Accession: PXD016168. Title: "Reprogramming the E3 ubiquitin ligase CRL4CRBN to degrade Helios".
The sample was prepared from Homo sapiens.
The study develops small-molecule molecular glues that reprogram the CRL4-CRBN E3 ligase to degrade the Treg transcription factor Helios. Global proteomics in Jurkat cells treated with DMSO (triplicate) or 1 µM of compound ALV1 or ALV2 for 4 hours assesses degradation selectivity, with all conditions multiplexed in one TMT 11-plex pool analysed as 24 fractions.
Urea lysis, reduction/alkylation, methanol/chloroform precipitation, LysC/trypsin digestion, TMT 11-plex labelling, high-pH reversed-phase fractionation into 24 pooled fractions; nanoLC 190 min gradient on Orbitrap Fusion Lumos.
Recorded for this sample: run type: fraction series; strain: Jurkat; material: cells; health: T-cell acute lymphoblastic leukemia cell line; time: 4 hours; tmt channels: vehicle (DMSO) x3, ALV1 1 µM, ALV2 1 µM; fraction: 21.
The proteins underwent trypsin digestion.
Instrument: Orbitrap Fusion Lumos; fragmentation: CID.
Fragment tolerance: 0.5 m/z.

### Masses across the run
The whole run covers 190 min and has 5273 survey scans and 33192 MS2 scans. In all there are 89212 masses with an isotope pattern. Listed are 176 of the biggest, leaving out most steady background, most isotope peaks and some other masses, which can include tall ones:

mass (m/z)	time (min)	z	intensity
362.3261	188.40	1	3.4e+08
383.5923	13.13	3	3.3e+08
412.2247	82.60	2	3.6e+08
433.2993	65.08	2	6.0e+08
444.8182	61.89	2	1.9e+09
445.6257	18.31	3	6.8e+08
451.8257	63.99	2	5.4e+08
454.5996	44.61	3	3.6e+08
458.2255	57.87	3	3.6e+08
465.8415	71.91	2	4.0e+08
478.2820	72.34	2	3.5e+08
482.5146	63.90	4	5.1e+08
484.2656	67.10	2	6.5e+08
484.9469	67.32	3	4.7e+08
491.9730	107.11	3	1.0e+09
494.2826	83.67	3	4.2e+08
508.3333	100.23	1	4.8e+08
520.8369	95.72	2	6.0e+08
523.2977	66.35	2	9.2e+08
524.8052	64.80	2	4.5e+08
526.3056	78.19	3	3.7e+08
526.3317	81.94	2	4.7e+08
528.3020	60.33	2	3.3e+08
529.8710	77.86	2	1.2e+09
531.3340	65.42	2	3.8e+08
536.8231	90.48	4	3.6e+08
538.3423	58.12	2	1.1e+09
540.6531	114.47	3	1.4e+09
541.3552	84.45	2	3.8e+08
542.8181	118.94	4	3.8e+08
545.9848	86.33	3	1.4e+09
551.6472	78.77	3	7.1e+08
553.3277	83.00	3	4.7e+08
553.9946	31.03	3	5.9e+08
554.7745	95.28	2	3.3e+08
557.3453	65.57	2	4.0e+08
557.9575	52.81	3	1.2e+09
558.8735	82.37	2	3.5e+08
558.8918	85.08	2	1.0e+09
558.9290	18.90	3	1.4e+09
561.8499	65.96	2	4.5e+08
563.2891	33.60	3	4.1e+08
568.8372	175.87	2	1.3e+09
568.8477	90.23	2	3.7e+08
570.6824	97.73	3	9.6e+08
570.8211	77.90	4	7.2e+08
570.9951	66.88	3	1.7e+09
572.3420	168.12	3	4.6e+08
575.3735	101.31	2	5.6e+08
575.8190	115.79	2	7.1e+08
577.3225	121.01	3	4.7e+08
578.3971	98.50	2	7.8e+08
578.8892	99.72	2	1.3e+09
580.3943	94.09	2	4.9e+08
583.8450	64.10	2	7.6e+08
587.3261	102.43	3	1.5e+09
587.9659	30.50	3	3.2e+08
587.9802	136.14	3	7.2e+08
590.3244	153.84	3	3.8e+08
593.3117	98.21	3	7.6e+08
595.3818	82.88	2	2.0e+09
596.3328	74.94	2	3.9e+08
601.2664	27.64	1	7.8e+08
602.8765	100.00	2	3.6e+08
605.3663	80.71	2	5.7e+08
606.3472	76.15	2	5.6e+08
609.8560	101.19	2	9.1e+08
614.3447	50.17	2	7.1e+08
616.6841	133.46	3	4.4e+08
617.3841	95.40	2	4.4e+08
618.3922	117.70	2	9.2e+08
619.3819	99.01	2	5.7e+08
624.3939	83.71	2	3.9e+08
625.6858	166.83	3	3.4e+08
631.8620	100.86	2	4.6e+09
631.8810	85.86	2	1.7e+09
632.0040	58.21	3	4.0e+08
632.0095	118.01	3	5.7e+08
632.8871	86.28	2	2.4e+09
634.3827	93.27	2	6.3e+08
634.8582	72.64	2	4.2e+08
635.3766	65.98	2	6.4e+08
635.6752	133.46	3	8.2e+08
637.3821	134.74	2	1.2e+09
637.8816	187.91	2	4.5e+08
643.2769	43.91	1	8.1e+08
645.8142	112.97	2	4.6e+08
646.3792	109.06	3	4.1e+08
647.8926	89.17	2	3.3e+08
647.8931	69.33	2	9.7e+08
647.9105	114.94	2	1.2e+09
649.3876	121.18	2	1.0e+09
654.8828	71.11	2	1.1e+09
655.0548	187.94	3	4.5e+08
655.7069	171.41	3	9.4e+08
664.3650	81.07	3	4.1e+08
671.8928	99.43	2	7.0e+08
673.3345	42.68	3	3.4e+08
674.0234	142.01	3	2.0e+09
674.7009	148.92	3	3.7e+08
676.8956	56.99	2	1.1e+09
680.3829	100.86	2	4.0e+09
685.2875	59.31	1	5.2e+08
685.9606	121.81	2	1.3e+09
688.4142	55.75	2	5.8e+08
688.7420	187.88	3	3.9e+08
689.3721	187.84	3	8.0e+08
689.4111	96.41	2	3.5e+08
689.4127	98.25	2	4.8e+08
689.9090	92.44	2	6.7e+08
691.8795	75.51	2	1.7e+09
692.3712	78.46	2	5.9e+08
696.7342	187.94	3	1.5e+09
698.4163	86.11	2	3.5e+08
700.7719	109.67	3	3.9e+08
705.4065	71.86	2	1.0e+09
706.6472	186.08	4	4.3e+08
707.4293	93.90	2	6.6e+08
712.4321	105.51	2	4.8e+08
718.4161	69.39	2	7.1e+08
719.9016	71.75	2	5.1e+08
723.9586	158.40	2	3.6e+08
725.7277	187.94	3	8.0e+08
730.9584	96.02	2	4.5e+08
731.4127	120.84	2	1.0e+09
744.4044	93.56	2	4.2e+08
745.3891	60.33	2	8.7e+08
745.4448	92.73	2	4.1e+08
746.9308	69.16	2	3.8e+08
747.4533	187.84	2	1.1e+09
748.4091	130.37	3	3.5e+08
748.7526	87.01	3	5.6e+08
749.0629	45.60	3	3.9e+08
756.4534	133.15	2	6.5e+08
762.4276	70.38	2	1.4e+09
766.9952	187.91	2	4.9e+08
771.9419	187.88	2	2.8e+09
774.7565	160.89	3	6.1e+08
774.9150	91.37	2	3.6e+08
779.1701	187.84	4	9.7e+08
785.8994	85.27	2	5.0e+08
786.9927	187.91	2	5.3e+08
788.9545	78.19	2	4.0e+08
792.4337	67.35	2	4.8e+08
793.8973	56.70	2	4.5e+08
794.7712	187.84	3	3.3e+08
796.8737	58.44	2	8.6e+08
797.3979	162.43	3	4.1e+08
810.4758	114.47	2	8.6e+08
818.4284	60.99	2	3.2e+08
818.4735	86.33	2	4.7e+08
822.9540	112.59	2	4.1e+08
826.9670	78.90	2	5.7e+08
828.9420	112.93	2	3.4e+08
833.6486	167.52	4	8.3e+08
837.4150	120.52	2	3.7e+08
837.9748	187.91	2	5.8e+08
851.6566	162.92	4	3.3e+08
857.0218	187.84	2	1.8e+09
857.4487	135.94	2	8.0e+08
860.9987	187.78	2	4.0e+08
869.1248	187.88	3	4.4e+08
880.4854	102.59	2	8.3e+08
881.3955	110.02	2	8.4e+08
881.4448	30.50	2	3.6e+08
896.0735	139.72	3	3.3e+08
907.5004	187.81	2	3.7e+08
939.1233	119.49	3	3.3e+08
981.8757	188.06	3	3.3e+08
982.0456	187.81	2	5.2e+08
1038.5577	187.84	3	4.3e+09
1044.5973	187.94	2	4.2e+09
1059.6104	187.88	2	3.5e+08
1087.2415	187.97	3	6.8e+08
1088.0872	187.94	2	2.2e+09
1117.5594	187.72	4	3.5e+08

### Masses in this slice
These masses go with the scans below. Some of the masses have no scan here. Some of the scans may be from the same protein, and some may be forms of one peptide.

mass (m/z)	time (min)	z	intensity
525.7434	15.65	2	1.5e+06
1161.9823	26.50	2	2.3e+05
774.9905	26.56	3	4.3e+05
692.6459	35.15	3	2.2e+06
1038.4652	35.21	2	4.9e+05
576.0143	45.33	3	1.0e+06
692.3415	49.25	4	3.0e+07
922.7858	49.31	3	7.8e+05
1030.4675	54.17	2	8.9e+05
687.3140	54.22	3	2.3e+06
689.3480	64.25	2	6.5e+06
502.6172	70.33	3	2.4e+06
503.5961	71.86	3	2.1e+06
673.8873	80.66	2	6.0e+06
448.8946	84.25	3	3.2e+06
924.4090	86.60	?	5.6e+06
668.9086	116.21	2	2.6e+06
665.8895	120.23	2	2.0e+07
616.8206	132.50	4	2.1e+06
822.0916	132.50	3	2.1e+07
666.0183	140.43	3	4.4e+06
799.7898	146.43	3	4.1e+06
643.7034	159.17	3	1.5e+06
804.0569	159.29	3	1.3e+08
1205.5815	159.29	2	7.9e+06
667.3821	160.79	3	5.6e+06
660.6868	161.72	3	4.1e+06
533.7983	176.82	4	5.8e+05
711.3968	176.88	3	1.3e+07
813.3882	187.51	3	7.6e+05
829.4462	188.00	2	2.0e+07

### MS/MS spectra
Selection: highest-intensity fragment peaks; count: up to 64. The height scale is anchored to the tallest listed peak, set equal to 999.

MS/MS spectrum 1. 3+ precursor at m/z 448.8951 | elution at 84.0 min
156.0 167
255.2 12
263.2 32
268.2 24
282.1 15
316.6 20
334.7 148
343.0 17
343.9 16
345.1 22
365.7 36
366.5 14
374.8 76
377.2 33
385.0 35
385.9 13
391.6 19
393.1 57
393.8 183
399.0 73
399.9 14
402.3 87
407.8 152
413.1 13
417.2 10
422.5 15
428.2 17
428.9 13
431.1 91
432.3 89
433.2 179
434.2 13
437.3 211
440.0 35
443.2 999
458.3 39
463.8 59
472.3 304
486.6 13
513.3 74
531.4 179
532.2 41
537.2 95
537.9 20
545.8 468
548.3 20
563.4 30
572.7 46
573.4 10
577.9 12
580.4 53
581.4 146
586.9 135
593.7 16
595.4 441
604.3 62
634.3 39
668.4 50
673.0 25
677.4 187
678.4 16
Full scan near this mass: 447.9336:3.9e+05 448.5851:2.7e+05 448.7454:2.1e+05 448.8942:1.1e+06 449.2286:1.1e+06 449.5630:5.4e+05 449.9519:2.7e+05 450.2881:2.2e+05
Assignment: [+229.1629]-FWNHEFVH
ID confidence: 99%
Peak identities:
156.0,y1
402.3,y3
531.4,y4
668.4,y5
334.7,y5++
377.2,b1
563.4,b2
677.4,b3
407.8,b4++
472.3,b5++
545.8,b6++
595.4,b7++
537.2,b6-NH3++ or b6-H2O++
443.2,precursor-H2O+++
532.2,y4 13C
678.4,b3 13C

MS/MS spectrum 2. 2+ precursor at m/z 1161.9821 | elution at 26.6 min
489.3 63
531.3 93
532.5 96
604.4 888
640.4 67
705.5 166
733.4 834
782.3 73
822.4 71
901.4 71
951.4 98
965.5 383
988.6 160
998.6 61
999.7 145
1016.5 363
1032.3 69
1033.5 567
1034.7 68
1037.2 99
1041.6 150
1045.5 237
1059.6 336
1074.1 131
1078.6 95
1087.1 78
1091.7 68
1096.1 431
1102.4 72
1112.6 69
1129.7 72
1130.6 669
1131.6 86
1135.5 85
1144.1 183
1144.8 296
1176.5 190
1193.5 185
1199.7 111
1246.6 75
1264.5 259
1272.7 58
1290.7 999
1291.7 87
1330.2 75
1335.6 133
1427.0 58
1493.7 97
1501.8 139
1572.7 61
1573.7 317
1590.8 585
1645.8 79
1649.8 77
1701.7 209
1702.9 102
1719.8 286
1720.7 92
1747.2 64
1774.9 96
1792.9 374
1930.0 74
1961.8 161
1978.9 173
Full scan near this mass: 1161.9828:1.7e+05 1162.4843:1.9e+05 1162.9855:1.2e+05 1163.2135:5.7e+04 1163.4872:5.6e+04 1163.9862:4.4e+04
Assignment: [+229.1629]-DGSDEPGTAAC[+57.0215]PNGSFHC[+57.0215]TN
ID confidence: 99%
Peak identities:
531.3,y4
822.4,y7
1033.5,y9
1193.5,y10
1264.5,y11
1335.6,y12
1493.7,y14
1590.8,y15
1719.8,y16
1978.9,y19
489.3,b3
604.4,b4
733.4,b5
988.6,b8
1059.6,b9
1130.6,b10
1290.7,b11
1501.8,b13
1645.8,b15
1792.9,b16
1930.0,b17
965.5,b17++
1045.5,b18++
1096.1,b19++
1016.5,y9-NH3
1176.5,y10-NH3
1246.6,y11-H2O
1572.7,y15-H2O
1701.7,y16-H2O
1961.8,y19-NH3
1041.6,b9-H2O
1112.6,b10-H2O
1272.7,b11-H2O
1774.9,b16-H2O
705.5,a5
1034.7,y9 13C
1131.6,b10 13C
1291.7,b11 13C
1702.9,y16-H2O 13C
1720.7,y16 13C

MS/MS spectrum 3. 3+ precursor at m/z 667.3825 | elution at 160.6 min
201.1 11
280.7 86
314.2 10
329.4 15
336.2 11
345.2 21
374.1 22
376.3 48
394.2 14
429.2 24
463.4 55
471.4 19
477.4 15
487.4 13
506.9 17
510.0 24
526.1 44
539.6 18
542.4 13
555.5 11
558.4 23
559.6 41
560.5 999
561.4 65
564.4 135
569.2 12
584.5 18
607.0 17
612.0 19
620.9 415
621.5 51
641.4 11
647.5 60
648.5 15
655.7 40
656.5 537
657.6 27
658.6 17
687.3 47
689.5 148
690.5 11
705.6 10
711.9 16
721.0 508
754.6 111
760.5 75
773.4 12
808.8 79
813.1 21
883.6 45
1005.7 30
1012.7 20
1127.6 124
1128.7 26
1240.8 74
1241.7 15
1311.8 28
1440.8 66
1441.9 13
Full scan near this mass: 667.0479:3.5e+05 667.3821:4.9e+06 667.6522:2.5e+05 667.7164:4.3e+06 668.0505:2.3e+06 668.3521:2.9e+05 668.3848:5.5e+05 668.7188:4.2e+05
Assignment: [+229.1629]-LQLGIEEDLAEPSK[+229.1629]
ID confidence: 99%
Peak identities:
376.3,y1
463.4,y2
560.5,y3
280.7,y3++
689.5,y4
345.2,y4++
760.5,y5
559.6,y8++
471.4,b2
584.5,b3
754.6,b5
883.6,b6
1127.6,b8
564.4,b8++
1240.8,b9
620.9,b9++
1311.8,b10
656.5,b10++
1440.8,b11
721.0,b11++
813.1,b13++
647.5,b10-H2O++
561.4,y3 13C
690.5,y4 13C
1128.7,b8 13C
1241.7,b9 13C
1441.9,b11 13C

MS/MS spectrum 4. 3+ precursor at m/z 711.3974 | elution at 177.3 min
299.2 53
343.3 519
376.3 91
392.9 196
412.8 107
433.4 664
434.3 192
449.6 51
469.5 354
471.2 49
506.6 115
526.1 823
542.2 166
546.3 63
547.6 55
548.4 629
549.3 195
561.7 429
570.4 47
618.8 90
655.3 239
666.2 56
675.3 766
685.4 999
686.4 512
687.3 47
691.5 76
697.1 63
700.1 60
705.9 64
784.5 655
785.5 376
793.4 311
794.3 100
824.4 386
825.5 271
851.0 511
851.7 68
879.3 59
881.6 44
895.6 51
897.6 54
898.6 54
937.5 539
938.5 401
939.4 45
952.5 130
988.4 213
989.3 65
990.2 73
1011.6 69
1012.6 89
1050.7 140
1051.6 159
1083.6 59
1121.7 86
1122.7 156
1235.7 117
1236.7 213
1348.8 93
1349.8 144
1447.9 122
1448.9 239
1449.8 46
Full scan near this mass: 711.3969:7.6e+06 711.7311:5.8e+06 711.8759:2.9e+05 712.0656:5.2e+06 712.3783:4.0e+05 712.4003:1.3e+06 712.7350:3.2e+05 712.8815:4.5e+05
Assignment: [+229.1629]-NTTYDLIANIVHDGK[+229.1629]
ID confidence: 99%
Peak identities:
376.3,y1
433.4,y2
548.4,y3
685.4,y4
343.3,y4++
784.5,y5
392.9,y5++
897.6,y6
449.6,y6++
1011.6,y7
506.6,y7++
542.2,y8++
655.3,y10++
546.3,b3
824.4,b5
412.8,b5++
937.5,b6
1050.7,b7
526.1,b7++
1121.7,b8
561.7,b8++
1235.7,b9
618.8,b9++
1348.8,b10
675.3,b10++
1447.9,b11
793.4,b12++
691.5,b4-H2O
469.5,b6++ or y11-H2O+++
434.3,y2 13C
549.3,y3 13C
686.4,y4 13C
785.5,y5 13C
938.5,b6 13C

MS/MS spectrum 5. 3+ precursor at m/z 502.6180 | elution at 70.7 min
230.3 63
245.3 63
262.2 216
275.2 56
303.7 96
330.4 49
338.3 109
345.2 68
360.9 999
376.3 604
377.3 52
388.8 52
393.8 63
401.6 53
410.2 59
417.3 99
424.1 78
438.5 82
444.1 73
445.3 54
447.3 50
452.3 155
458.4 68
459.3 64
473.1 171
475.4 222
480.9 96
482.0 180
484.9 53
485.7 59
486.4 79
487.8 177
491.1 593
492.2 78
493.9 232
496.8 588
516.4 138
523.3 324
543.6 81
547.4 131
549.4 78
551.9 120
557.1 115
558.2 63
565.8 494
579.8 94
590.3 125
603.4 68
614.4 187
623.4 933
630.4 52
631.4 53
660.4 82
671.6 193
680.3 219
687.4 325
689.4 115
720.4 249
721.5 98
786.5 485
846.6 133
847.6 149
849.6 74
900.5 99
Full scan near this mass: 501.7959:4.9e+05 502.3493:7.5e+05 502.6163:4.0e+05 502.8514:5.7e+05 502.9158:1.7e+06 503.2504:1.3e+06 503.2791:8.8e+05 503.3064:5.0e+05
Assignment: [+229.1629]-MN[+0.9840]ALNEINK[+229.1629]
ID confidence: 35%
Other possibilities: [+229.1629]-MNALN[+0.9840]EINK[+229.1629] 25%; [+229.1629]-MNALNEIN[+0.9840]K[+229.1629] 10%; [+229.1629]-DVWSNEAVK[+229.1629] 5%
Peak identities under the best match:
376.3,y1
603.4,y3
846.6,y5
424.1,y5++
547.4,b3
660.4,b4
452.3,b6++
565.8,b8++
557.1,b8-H2O++
496.8,precursor-H2O+++
377.3,y1 13C

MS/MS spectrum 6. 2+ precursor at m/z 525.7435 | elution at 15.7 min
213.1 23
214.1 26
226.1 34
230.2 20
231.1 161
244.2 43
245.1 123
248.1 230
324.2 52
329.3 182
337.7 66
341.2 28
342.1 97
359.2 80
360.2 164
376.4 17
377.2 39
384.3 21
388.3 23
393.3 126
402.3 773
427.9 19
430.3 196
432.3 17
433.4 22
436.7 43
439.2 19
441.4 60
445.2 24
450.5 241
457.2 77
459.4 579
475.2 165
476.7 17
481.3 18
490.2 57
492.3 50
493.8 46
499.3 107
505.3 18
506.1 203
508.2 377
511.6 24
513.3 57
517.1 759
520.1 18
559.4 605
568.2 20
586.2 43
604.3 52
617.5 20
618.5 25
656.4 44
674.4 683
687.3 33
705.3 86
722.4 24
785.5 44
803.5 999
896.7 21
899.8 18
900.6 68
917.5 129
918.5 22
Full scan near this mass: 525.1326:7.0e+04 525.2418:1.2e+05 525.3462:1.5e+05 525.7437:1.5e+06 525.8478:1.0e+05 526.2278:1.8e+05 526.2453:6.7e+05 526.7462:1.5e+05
Assignment: [+229.1629]-VTEDEND
ID confidence: 99%
Peak identities:
248.1,y2
377.2,y3
492.3,y4
722.4,y6
329.3,b1
430.3,b2
559.4,b3
674.4,b4
803.5,b5
917.5,b6
231.1,y2-NH3
359.2,y3-H2O
360.2,y3-NH3
475.2,y4-NH3
604.3,y5-NH3
705.3,y6-NH3
656.4,b4-H2O
785.5,b5-H2O
900.6,b6-NH3
402.3,a2
517.1,precursor-H2O++
918.5,b6 13C

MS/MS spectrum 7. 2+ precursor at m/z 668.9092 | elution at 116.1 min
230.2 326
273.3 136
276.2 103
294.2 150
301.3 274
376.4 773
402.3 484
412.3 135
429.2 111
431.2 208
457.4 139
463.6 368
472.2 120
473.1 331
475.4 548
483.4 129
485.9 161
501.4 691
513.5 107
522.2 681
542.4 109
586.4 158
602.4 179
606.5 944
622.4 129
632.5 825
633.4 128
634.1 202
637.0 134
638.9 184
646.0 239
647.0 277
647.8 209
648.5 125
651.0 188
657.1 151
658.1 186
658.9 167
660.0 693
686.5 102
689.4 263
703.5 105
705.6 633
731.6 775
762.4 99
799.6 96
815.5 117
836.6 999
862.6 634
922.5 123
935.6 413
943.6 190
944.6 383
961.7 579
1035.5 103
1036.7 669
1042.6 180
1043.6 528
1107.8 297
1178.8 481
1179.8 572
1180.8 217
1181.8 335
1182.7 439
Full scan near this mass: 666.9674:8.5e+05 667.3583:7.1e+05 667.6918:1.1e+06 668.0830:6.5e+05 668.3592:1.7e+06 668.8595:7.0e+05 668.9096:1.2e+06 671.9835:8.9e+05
Assignment: [+229.1629]-ATVMVMVK[+229.1629]
ID confidence: 99%
Peak identities:
376.4,y1
475.4,y2
606.5,y3
705.6,y4
836.6,y5
935.6,y6
1036.7,y7
301.3,b1
402.3,b2
501.4,b3
632.5,b4
731.6,b5
862.6,b6
961.7,b7
457.4,y2-H2O
483.4,b3-H2O
943.6,b7-H2O
273.3,a1
703.5,a5
660.0,precursor-H2O++
633.4,b4 13C

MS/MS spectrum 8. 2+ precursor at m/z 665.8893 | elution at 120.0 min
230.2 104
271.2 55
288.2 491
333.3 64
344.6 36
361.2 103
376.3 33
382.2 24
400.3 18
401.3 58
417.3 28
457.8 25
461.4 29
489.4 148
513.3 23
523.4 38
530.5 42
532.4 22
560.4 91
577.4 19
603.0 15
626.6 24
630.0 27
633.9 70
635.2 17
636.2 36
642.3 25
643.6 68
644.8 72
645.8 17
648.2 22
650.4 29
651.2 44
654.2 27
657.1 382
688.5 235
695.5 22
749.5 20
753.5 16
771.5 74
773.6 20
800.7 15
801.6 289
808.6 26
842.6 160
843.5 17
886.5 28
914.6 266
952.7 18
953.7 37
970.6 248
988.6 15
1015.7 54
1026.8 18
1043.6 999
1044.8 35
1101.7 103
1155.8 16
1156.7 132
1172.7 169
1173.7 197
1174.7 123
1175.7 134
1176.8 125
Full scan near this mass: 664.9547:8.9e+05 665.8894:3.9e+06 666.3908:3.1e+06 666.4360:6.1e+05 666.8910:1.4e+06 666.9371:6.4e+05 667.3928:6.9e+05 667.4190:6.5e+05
Assignment: [+229.1629]-MQAQLLELR
ID confidence: 99%
Peak identities:
288.2,y2
417.3,y3
530.5,y4
771.5,y6
842.6,y7
970.6,y8
361.2,b1
489.4,b2
560.4,b3
688.5,b4
801.6,b5
914.6,b6
1043.6,b7
1156.7,b8
271.2,y2-NH3
400.3,y3-NH3
513.3,y4-NH3
753.5,y6-H2O
952.7,y8-H2O
953.7,y8-NH3
333.3,a1
461.4,a2
532.4,a3
773.6,a5
886.5,a6
1015.7,a7
657.1,precursor-H2O++
843.5,y7 13C
1044.8,b7 13C

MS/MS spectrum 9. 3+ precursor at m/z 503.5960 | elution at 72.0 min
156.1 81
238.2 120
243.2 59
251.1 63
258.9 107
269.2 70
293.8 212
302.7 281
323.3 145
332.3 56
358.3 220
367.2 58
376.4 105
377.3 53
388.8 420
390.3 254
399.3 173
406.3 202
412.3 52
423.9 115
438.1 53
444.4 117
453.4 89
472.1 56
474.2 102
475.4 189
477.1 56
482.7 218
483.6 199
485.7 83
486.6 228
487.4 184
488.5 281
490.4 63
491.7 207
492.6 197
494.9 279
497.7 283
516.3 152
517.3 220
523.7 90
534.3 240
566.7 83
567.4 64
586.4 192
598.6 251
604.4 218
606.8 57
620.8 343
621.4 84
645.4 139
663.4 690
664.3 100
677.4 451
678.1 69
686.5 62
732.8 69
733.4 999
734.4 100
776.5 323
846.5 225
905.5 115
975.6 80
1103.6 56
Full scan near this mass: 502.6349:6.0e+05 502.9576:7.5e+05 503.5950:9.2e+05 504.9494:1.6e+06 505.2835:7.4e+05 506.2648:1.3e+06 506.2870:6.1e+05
Assignment: [+229.1629]-C[+57.0215]ITELEQHLH
ID confidence: 99%
Peak identities:
156.1,y1
269.2,y2
406.3,y3
534.3,y4
663.4,y5
332.3,y5++
776.5,y6
388.8,y6++
905.5,y7
453.4,y7++
390.3,b1
604.4,b3
733.4,b4
846.5,b5
423.9,b5++
975.6,b6
488.5,b6++
1103.6,b7
620.8,b8++
677.4,b9++
251.1,y2-H2O
516.3,y4-H2O
517.3,y4-NH3
645.4,y5-H2O
323.3,y5-H2O++
444.4,y7-H2O++
494.9,y8-H2O++
586.4,b3-H2O
475.4,a2
302.7,y7+++ or b3++
497.7,precursor-H2O+++
664.3,y5 13C
734.4,b4 13C

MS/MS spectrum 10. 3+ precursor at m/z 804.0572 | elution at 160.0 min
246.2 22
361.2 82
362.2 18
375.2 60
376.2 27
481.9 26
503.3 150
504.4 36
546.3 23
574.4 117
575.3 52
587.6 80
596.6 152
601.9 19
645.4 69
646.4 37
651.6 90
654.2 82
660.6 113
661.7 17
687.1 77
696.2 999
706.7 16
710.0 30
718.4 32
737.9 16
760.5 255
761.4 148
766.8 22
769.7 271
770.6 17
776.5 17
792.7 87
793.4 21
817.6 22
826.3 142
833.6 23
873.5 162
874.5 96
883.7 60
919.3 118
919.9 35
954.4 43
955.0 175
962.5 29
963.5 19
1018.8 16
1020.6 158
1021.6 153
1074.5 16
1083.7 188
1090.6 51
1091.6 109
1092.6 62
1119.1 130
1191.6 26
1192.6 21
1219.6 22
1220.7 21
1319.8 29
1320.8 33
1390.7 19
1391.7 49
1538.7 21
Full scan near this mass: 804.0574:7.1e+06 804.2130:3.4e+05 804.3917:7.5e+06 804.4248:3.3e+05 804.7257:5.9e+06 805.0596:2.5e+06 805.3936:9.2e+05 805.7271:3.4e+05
Assignment: [+229.1629]-MPPYDEQTQAFIDAAQEAR
ID confidence: 99%
Peak identities:
246.2,y2
375.2,y3
503.3,y4
574.4,y5
645.4,y6
760.5,y7
873.5,y8
1020.6,y9
1091.6,y10
546.3,y10++
1219.6,y11
1320.8,y12
361.2,b1
718.4,b4
833.6,b5
962.5,b6
1090.6,b7
1191.6,b8
596.6,b8++
1319.8,b9
660.6,b9++
1390.7,b10
696.2,b10++
769.7,b11++
826.3,b12++
883.7,b13++
919.3,b14++
687.1,b10-H2O++
362.2,b1 13C
504.4,y4 13C
575.3,y5 13C
646.4,y6 13C
761.4,y7 13C
874.5,y8 13C
963.5,b6 13C
1092.6,y10 13C
1192.6,b8 13C
1220.7,y11 13C

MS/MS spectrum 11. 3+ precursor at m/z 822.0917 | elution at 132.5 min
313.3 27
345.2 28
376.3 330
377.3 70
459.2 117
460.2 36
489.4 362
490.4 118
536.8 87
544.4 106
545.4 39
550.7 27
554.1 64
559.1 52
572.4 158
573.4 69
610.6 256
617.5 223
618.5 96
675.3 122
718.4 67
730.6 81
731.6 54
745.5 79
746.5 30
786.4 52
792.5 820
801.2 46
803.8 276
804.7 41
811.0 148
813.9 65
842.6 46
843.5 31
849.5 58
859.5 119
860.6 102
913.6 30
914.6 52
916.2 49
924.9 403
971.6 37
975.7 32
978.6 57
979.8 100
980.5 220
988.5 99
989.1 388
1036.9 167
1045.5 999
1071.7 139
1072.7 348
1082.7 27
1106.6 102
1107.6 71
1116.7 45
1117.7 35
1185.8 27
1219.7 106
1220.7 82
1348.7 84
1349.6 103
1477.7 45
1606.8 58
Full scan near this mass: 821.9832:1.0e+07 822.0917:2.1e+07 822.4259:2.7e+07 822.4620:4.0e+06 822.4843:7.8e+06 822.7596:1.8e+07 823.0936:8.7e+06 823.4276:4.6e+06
Assignment: [+229.1629]-LC[+57.0215]SQMEQLEQENQQLK[+229.1629]
ID confidence: 99%
Peak identities:
376.3,y1
489.4,y2
617.5,y3
745.5,y4
859.5,y5
1116.7,y7
559.1,y7++
718.4,b4
849.5,b5
978.6,b6
1106.6,b7
1219.7,b8
610.6,b8++
1348.7,b9
675.3,b9++
803.8,b11++
842.6,y5-NH3
971.6,y6-NH3
572.4,b3-H2O
979.8,b14-H2O++
988.5,b14++ or y6
377.3,y1 13C
490.4,y2 13C
573.4,b3-H2O 13C
618.5,y3 13C
746.5,y4 13C
843.5,y5-NH3 13C
1107.6,b7 13C
1117.7,y7 13C
1220.7,b8 13C

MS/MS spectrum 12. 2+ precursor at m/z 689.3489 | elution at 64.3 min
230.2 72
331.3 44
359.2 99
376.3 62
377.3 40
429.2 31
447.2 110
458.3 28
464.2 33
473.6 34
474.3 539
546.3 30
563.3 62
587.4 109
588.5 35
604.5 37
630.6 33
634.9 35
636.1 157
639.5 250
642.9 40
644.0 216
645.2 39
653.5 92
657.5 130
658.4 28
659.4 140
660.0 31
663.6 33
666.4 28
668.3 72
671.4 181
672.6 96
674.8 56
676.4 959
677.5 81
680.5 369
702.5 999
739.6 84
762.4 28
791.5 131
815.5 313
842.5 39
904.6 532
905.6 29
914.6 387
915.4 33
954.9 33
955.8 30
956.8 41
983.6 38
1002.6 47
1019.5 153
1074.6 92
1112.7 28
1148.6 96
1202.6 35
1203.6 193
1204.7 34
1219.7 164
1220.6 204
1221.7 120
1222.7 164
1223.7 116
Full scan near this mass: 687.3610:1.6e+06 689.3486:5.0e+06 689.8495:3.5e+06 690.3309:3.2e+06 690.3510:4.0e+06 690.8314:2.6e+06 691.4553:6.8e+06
Assignment: [+229.1629]-EDLDIVC[+57.0215]ER
ID confidence: 99%
Peak identities:
464.2,y3
563.3,y4
676.4,y5
791.5,y6
904.6,y7
1019.5,y8
359.2,b1
474.3,b2
587.4,b3
702.5,b4
815.5,b5
914.6,b6
1074.6,b7
1203.6,b8
447.2,y3-NH3
546.3,y4-NH3
659.4,y5-NH3
331.3,a1
680.5,precursor-H2O++
588.5,b3 13C
677.5,y5 13C
905.6,y7 13C
915.4,b6 13C
1204.7,b8 13C

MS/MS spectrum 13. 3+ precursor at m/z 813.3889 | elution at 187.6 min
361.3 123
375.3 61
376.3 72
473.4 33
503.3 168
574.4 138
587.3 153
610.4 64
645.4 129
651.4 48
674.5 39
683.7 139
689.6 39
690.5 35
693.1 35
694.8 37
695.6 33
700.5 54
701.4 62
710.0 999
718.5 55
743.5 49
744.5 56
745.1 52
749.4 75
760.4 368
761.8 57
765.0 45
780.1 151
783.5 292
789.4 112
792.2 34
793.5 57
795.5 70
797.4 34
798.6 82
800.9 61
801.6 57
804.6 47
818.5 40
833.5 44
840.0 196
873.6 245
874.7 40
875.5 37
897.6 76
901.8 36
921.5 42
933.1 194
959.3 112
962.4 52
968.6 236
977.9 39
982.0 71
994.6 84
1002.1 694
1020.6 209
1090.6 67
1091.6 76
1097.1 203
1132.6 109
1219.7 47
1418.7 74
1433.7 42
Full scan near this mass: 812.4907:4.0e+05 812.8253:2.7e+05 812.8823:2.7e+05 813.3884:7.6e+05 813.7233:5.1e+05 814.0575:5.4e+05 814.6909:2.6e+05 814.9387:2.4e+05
Compared with scan 10, this peptide measures about 28.00 Da heavier. Shared peaks include scan 10's y3, y4, y5, y6, y7, y8, y9 and y10. Shifted by that mass, divided by the ion's charge: that scan's b9++ to 674.5, b10 to 1418.7, b10++ to 710.0, b11++ to 783.5, b12++ to 840.0.
Assignment: [+229.1629]-MPPYDEQT[+27.9949]QAFIDAAQEAR
ID confidence: 90%
Peak identities:
375.3,y3
503.3,y4
574.4,y5
645.4,y6
760.4,y7
873.6,y8
1020.6,y9
1091.6,y10
361.3,b1
718.5,b4
833.5,b5
962.4,b6
1090.6,b7
674.5,b9++
1418.7,b10
710.0,b10++
783.5,b11++
840.0,b12++
897.6,b13++
933.1,b14++
968.6,b15++
1097.1,b17++
1132.6,b18++
700.5,b4-H2O
874.7,y8 13C

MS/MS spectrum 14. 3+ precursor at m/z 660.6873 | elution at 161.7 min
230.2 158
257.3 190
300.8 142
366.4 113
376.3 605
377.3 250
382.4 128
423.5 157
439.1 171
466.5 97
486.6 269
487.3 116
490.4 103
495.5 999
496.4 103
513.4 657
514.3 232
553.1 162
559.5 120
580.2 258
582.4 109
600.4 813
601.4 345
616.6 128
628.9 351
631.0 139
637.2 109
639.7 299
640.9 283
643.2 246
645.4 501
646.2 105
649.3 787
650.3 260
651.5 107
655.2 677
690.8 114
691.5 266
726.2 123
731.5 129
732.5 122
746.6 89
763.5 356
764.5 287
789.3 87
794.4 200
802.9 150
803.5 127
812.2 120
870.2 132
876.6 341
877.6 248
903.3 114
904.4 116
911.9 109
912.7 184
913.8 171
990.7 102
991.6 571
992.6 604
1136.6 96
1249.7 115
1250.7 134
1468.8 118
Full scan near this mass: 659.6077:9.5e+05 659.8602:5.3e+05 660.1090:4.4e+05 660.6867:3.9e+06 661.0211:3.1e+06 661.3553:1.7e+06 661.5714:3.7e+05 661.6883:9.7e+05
Assignment: [+229.1629]-FLC[+57.0215]LLDGSNMSHK[+229.1629]
ID confidence: 99%
Peak identities:
376.3,y1
513.4,y2
257.3,y2++
600.4,y3
300.8,y3++
731.5,y4
366.4,y4++
423.5,y5++
495.5,y7++
553.1,y8++
490.4,b2
763.5,b4
382.4,b4++
876.6,b5
991.6,b6
1249.7,b9
690.8,b10++
582.4,y3-H2O
487.3,b6-H2O++
559.5,b8-H2O++
514.3,y2 13C
601.4,y3 13C

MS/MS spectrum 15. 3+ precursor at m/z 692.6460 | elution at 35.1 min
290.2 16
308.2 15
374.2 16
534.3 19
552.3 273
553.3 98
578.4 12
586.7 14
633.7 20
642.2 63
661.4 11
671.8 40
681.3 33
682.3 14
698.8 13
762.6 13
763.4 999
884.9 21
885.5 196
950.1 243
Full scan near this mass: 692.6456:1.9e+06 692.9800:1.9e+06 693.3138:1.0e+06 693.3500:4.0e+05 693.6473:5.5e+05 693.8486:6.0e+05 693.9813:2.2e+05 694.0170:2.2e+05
Assignment: [+229.1629]-QESSLQDHQIEPM[+15.9949]EC[+57.0215]
ID confidence: 90%
Peak identities:
552.3,y4
681.3,y5
642.2,b9++
884.9,b13++
553.3,y4 13C
682.3,y5 13C

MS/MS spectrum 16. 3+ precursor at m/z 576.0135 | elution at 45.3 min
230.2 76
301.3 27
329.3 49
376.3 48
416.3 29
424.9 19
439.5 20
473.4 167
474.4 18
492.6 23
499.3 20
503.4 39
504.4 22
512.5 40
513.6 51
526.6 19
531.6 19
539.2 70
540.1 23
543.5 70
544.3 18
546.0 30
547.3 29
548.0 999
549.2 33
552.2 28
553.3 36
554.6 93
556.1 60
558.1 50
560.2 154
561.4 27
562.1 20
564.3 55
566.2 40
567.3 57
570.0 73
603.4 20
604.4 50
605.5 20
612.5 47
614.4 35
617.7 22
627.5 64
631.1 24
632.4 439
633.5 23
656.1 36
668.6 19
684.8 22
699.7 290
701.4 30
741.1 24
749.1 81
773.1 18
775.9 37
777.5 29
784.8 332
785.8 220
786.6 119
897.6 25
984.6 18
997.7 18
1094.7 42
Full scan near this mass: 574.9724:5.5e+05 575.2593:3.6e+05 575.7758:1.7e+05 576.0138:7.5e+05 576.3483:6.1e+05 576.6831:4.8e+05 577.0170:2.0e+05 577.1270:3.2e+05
Assignment: [+229.1629]-VSSEPPASIRPK[+229.1629]
ID confidence: 99%
Peak identities:
376.3,y1
473.4,y2
997.7,y7
499.3,y7++
1094.7,y8
548.0,y8++
656.1,y10++
699.7,y11++
329.3,b1
416.3,b2
503.4,b3
632.4,b4
897.6,b7
984.6,b8
627.5,b10++
614.4,b4-H2O
474.4,y2 13C
633.5,b4 13C

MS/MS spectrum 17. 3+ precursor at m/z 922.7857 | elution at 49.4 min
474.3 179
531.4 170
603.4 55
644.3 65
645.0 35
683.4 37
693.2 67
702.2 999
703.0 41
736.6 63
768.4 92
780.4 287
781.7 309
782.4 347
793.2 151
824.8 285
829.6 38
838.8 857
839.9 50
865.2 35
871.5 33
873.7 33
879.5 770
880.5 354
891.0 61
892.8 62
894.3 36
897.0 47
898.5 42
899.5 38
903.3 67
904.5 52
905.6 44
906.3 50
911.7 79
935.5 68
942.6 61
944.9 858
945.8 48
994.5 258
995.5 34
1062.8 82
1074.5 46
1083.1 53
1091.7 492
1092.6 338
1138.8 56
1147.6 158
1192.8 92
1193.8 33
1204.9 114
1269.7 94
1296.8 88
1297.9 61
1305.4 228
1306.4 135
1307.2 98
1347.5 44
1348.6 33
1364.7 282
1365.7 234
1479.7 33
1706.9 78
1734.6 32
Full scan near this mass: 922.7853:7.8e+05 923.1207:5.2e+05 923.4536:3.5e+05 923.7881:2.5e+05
Assignment: [+229.1629]-EDETK[+229.1629]PEDC[+57.0215]IPDVPGNEHAR
ID confidence: 99%
Peak identities:
683.4,y6
780.4,y7
879.5,y8
994.5,y9
1091.7,y10
1364.7,y12
1479.7,y13
1204.9,y19++
474.3,b2
603.4,b3
531.4,b5++
702.2,b8++
838.8,b10++
944.9,b12++
1192.8,b17++
1296.8,b19++
1074.5,y10-NH3
1269.7,b7-H2O
829.6,b10-H2O++
935.5,b12-H2O++
880.5,y8 13C
995.5,y9 13C
1092.6,y10 13C
1365.7,y12 13C

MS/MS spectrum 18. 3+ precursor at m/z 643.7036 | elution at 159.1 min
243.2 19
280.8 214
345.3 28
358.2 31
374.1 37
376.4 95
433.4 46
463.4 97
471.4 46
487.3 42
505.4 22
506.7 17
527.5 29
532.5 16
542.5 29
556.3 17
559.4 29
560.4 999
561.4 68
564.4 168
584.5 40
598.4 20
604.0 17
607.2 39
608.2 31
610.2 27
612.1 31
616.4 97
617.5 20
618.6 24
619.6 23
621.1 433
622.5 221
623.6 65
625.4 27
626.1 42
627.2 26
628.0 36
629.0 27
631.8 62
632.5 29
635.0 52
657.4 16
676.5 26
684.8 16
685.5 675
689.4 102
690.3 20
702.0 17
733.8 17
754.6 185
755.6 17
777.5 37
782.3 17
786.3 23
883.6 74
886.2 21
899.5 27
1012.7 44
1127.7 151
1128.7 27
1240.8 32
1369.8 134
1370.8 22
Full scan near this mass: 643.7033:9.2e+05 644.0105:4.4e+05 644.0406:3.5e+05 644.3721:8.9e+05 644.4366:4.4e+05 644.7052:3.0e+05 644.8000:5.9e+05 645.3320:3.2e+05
Assignment: [+229.1629]-LQLGIEEDLEPSK[+229.1629]
ID confidence: 99%
Peak identities:
376.4,y1
463.4,y2
560.4,y3
280.8,y3++
689.4,y4
345.3,y4++
471.4,b2
584.5,b3
754.6,b5
883.6,b6
1012.7,b7
1127.7,b8
564.4,b8++
1240.8,b9
621.1,b9++
1369.8,b10
685.5,b10++
777.5,b12++
542.5,y3-H2O
899.5,y6-H2O
433.4,b6-H2O++
612.1,b9-H2O++
676.5,b10-H2O++
561.4,y3 13C
690.3,y4 13C
755.6,b5 13C
1128.7,b8 13C
1370.8,b10 13C

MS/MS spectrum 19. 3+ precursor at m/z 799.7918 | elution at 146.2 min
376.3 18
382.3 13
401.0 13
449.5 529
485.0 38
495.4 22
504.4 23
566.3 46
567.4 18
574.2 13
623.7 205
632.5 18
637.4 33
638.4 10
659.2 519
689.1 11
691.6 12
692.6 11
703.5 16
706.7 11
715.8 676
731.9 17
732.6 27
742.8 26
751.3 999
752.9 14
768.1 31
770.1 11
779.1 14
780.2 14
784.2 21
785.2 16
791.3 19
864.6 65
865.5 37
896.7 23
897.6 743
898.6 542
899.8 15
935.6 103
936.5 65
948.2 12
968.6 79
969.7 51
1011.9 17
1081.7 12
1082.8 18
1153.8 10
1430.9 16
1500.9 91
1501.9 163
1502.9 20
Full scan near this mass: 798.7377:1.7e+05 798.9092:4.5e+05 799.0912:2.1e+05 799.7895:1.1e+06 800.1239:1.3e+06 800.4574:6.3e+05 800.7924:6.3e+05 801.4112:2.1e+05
Assignment: [+229.1629]-SFETAVAPNVALAPPAQQK[+229.1629]
ID confidence: 99%
Peak identities:
504.4,y2
897.6,y6
449.5,y6++
968.6,y7
485.0,y7++
864.6,b6
935.6,b7
623.7,b10++
659.2,b11++
715.8,b12++
1500.9,b13
751.3,b13++
865.5,b6 13C
898.6,y6 13C
936.5,b7 13C
969.7,y7 13C

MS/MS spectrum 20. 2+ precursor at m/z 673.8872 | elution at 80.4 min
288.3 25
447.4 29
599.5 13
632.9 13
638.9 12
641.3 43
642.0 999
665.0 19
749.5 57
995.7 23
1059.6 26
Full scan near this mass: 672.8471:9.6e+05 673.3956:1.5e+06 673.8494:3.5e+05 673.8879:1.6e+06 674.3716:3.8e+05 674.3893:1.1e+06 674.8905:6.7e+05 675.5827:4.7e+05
Assignment: [+229.1629]-M[+15.9949]QAQLLELR
ID confidence: 60%
Peak identities:
288.3,y2
1059.6,b7

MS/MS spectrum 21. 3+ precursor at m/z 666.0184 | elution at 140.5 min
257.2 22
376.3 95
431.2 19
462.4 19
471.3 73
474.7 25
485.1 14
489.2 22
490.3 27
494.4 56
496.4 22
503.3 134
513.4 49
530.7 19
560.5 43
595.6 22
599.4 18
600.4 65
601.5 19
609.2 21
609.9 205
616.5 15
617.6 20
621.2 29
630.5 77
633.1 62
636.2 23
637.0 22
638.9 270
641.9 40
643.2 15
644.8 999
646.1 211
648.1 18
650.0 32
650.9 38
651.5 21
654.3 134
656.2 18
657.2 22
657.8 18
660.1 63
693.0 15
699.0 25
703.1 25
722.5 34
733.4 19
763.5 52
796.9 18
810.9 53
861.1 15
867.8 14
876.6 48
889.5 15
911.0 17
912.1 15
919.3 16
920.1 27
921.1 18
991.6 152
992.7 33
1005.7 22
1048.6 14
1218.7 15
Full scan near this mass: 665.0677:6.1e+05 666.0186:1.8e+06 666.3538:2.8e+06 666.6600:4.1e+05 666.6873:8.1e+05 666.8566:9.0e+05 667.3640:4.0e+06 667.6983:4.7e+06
Against scan 14, the neutral mass is about 15.99 Da heavier. Recurring here: that scan's b2, b4, b5, b6, y1, y2, y2++ and y3. Moved by the same mass, divided by the ion's charge: that scan's b10++ to 699.0, y7++ to 503.3.
Assignment: [+229.1629]-FLC[+57.0215]LLDGSNM[+15.9949]SHK[+229.1629]
ID confidence: 99%
Peak identities:
376.3,y1
513.4,y2
257.2,y2++
600.4,y3
474.7,y6++
503.3,y7++
490.3,b2
763.5,b4
876.6,b5
991.6,b6
1048.6,b7
699.0,b10++
494.4,y7-H2O++
601.5,y3 13C
992.7,b6 13C

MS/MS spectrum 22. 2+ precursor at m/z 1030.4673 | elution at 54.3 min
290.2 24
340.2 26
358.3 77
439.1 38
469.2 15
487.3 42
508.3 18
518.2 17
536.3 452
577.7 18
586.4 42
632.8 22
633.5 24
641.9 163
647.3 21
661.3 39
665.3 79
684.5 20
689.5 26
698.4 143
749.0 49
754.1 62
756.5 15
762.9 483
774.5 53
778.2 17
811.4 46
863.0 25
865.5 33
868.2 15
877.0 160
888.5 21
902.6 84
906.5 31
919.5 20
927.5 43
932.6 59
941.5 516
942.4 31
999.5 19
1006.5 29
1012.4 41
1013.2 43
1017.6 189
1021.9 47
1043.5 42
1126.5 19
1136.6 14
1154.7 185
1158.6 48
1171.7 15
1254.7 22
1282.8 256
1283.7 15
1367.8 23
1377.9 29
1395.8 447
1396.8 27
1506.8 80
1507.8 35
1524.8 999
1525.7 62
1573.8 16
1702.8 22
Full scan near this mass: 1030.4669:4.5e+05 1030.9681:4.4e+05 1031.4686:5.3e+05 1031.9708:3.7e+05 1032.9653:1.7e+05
Relative to scan 15, this peptide measures about 16.00 Da lighter. Shared peaks include that scan's b9++. Shifted by that mass, divided by the ion's charge: scan 15's b13++ to 877.0, y4 to 536.3, y5 to 665.3.
Assignment: [+229.1629]-QESSLQDHQIEPMEC[+57.0215]
ID confidence: 99%
Peak identities:
439.1,y3
536.3,y4
665.3,y5
906.5,y7
1043.5,y8
1158.6,y9
1573.8,y13
1702.8,y14
358.3,b1
487.3,b2
661.3,b4
774.5,b5
902.6,b6
1017.6,b7
1154.7,b8
1282.8,b9
641.9,b9++
1395.8,b10
698.4,b10++
1524.8,b11
762.9,b11++
811.4,b12++
877.0,b13++
941.5,b14++
290.2,y2-H2O
518.2,y4-H2O
647.3,y5-H2O
888.5,y7-H2O
756.5,b5-H2O
1136.6,b8-H2O
1377.9,b10-H2O
1506.8,b11-H2O
633.5,a4
1254.7,a9
1367.8,a10
1283.7,b9 13C
1396.8,b10 13C
1525.7,b11 13C

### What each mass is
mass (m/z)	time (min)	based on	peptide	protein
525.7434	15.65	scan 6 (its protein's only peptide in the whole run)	[+229.1629]-VTEDEND	TARDBP (rests on one peptide)
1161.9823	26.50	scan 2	[+229.1629]-DGSDEPGTAAC[+57.0215]PNGSFHC[+57.0215]TN	PRKCSH
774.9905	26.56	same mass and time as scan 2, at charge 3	[+229.1629]-DGSDEPGTAAC[+57.0215]PNGSFHC[+57.0215]TN	PRKCSH
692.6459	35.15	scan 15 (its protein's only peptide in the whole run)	[+229.1629]-QESSLQDHQIEPM[+15.9949]EC[+57.0215]	FAM111B (rests on one peptide)
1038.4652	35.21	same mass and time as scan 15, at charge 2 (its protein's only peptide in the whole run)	[+229.1629]-QESSLQDHQIEPM[+15.9949]EC[+57.0215]	FAM111B (rests on one peptide)
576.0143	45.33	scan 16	[+229.1629]-VSSEPPASIRPK[+229.1629]	SKI
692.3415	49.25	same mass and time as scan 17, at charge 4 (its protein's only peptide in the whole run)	[+229.1629]-EDETK[+229.1629]PEDC[+57.0215]IPDVPGNEHAR	RP9 (rests on one peptide)
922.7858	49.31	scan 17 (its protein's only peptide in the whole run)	[+229.1629]-EDETK[+229.1629]PEDC[+57.0215]IPDVPGNEHAR	RP9 (rests on one peptide)
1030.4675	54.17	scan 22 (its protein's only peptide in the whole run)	[+229.1629]-QESSLQDHQIEPMEC[+57.0215]	FAM111B (rests on one peptide)
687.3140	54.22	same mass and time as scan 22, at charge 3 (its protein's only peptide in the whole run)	[+229.1629]-QESSLQDHQIEPMEC[+57.0215]	FAM111B (rests on one peptide)
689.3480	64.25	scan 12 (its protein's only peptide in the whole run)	[+229.1629]-EDLDIVC[+57.0215]ER	MLH1 (rests on one peptide)
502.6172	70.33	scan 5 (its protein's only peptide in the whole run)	[+229.1629]-MN[+0.9840]ALNEINK[+229.1629] (only a guess)	USP9Y, if the peptide is right (rests on one peptide)
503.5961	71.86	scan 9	[+229.1629]-C[+57.0215]ITELEQHLH	CNOT1
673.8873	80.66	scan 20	[+229.1629]-M[+15.9949]QAQLLELR (uncertain)	GRIPAP1, if the peptide is right
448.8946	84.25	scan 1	[+229.1629]-FWNHEFVH	CNOT1
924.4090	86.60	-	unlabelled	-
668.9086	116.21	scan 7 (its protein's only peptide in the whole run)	[+229.1629]-ATVMVMVK[+229.1629]	ATP6AP2 (rests on one peptide)
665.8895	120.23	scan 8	[+229.1629]-MQAQLLELR	GRIPAP1
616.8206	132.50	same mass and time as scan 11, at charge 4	[+229.1629]-LC[+57.0215]SQMEQLEQENQQLK[+229.1629]	GRIPAP1
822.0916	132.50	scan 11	[+229.1629]-LC[+57.0215]SQMEQLEQENQQLK[+229.1629]	GRIPAP1
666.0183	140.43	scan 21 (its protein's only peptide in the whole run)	[+229.1629]-FLC[+57.0215]LLDGSNM[+15.9949]SHK[+229.1629]	TARBP1 (rests on one peptide)
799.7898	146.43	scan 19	[+229.1629]-SFETAVAPNVALAPPAQQK[+229.1629]	SKI
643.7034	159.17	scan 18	[+229.1629]-LQLGIEEDLEPSK[+229.1629]	a variant or close relative of USP48
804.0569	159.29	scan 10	[+229.1629]-MPPYDEQTQAFIDAAQEAR	PRKCSH
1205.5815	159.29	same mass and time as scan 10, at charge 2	[+229.1629]-MPPYDEQTQAFIDAAQEAR	PRKCSH
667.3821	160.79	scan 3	[+229.1629]-LQLGIEEDLAEPSK[+229.1629]	USP48
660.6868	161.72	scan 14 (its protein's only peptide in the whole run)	[+229.1629]-FLC[+57.0215]LLDGSNMSHK[+229.1629]	TARBP1 (rests on one peptide)
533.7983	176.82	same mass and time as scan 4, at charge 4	[+229.1629]-NTTYDLIANIVHDGK[+229.1629]	USP39
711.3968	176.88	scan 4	[+229.1629]-NTTYDLIANIVHDGK[+229.1629]	USP39
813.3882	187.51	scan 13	[+229.1629]-MPPYDEQT[+27.9949]QAFIDAAQEAR	PRKCSH
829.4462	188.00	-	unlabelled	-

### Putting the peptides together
- Scans 1 and 9: 2 peptides of CCR4-NOT transcription complex subunit 1 (CNOT1, A5YKK6). These scans cover residues 1615-1624 and 2337-2344 of its 2376 residues.
- Scans 2, 10 and 13: 2 peptides of Glucosidase 2 subunit beta (PRKCSH, P14314). These scans cover residues 60-79 and 356-374 of its 528 residues.
- Scans 3 and 18: 2 peptides of Ubiquitin carboxyl-terminal hydrolase 48 (USP48, Q86UV5) or of its close relatives.
- Scans 8 and 11: 2 peptides of GRIP1-associated protein 1 (GRIPAP1, Q4V328). These scans cover residues 13-21 and 103-118 of its 841 residues. Scan 20 may belong here too.
- Scans 16 and 19: 2 peptides of Ski oncogene (SKI, P12755). These scans cover residues 324-335 and 410-428 of its 728 residues.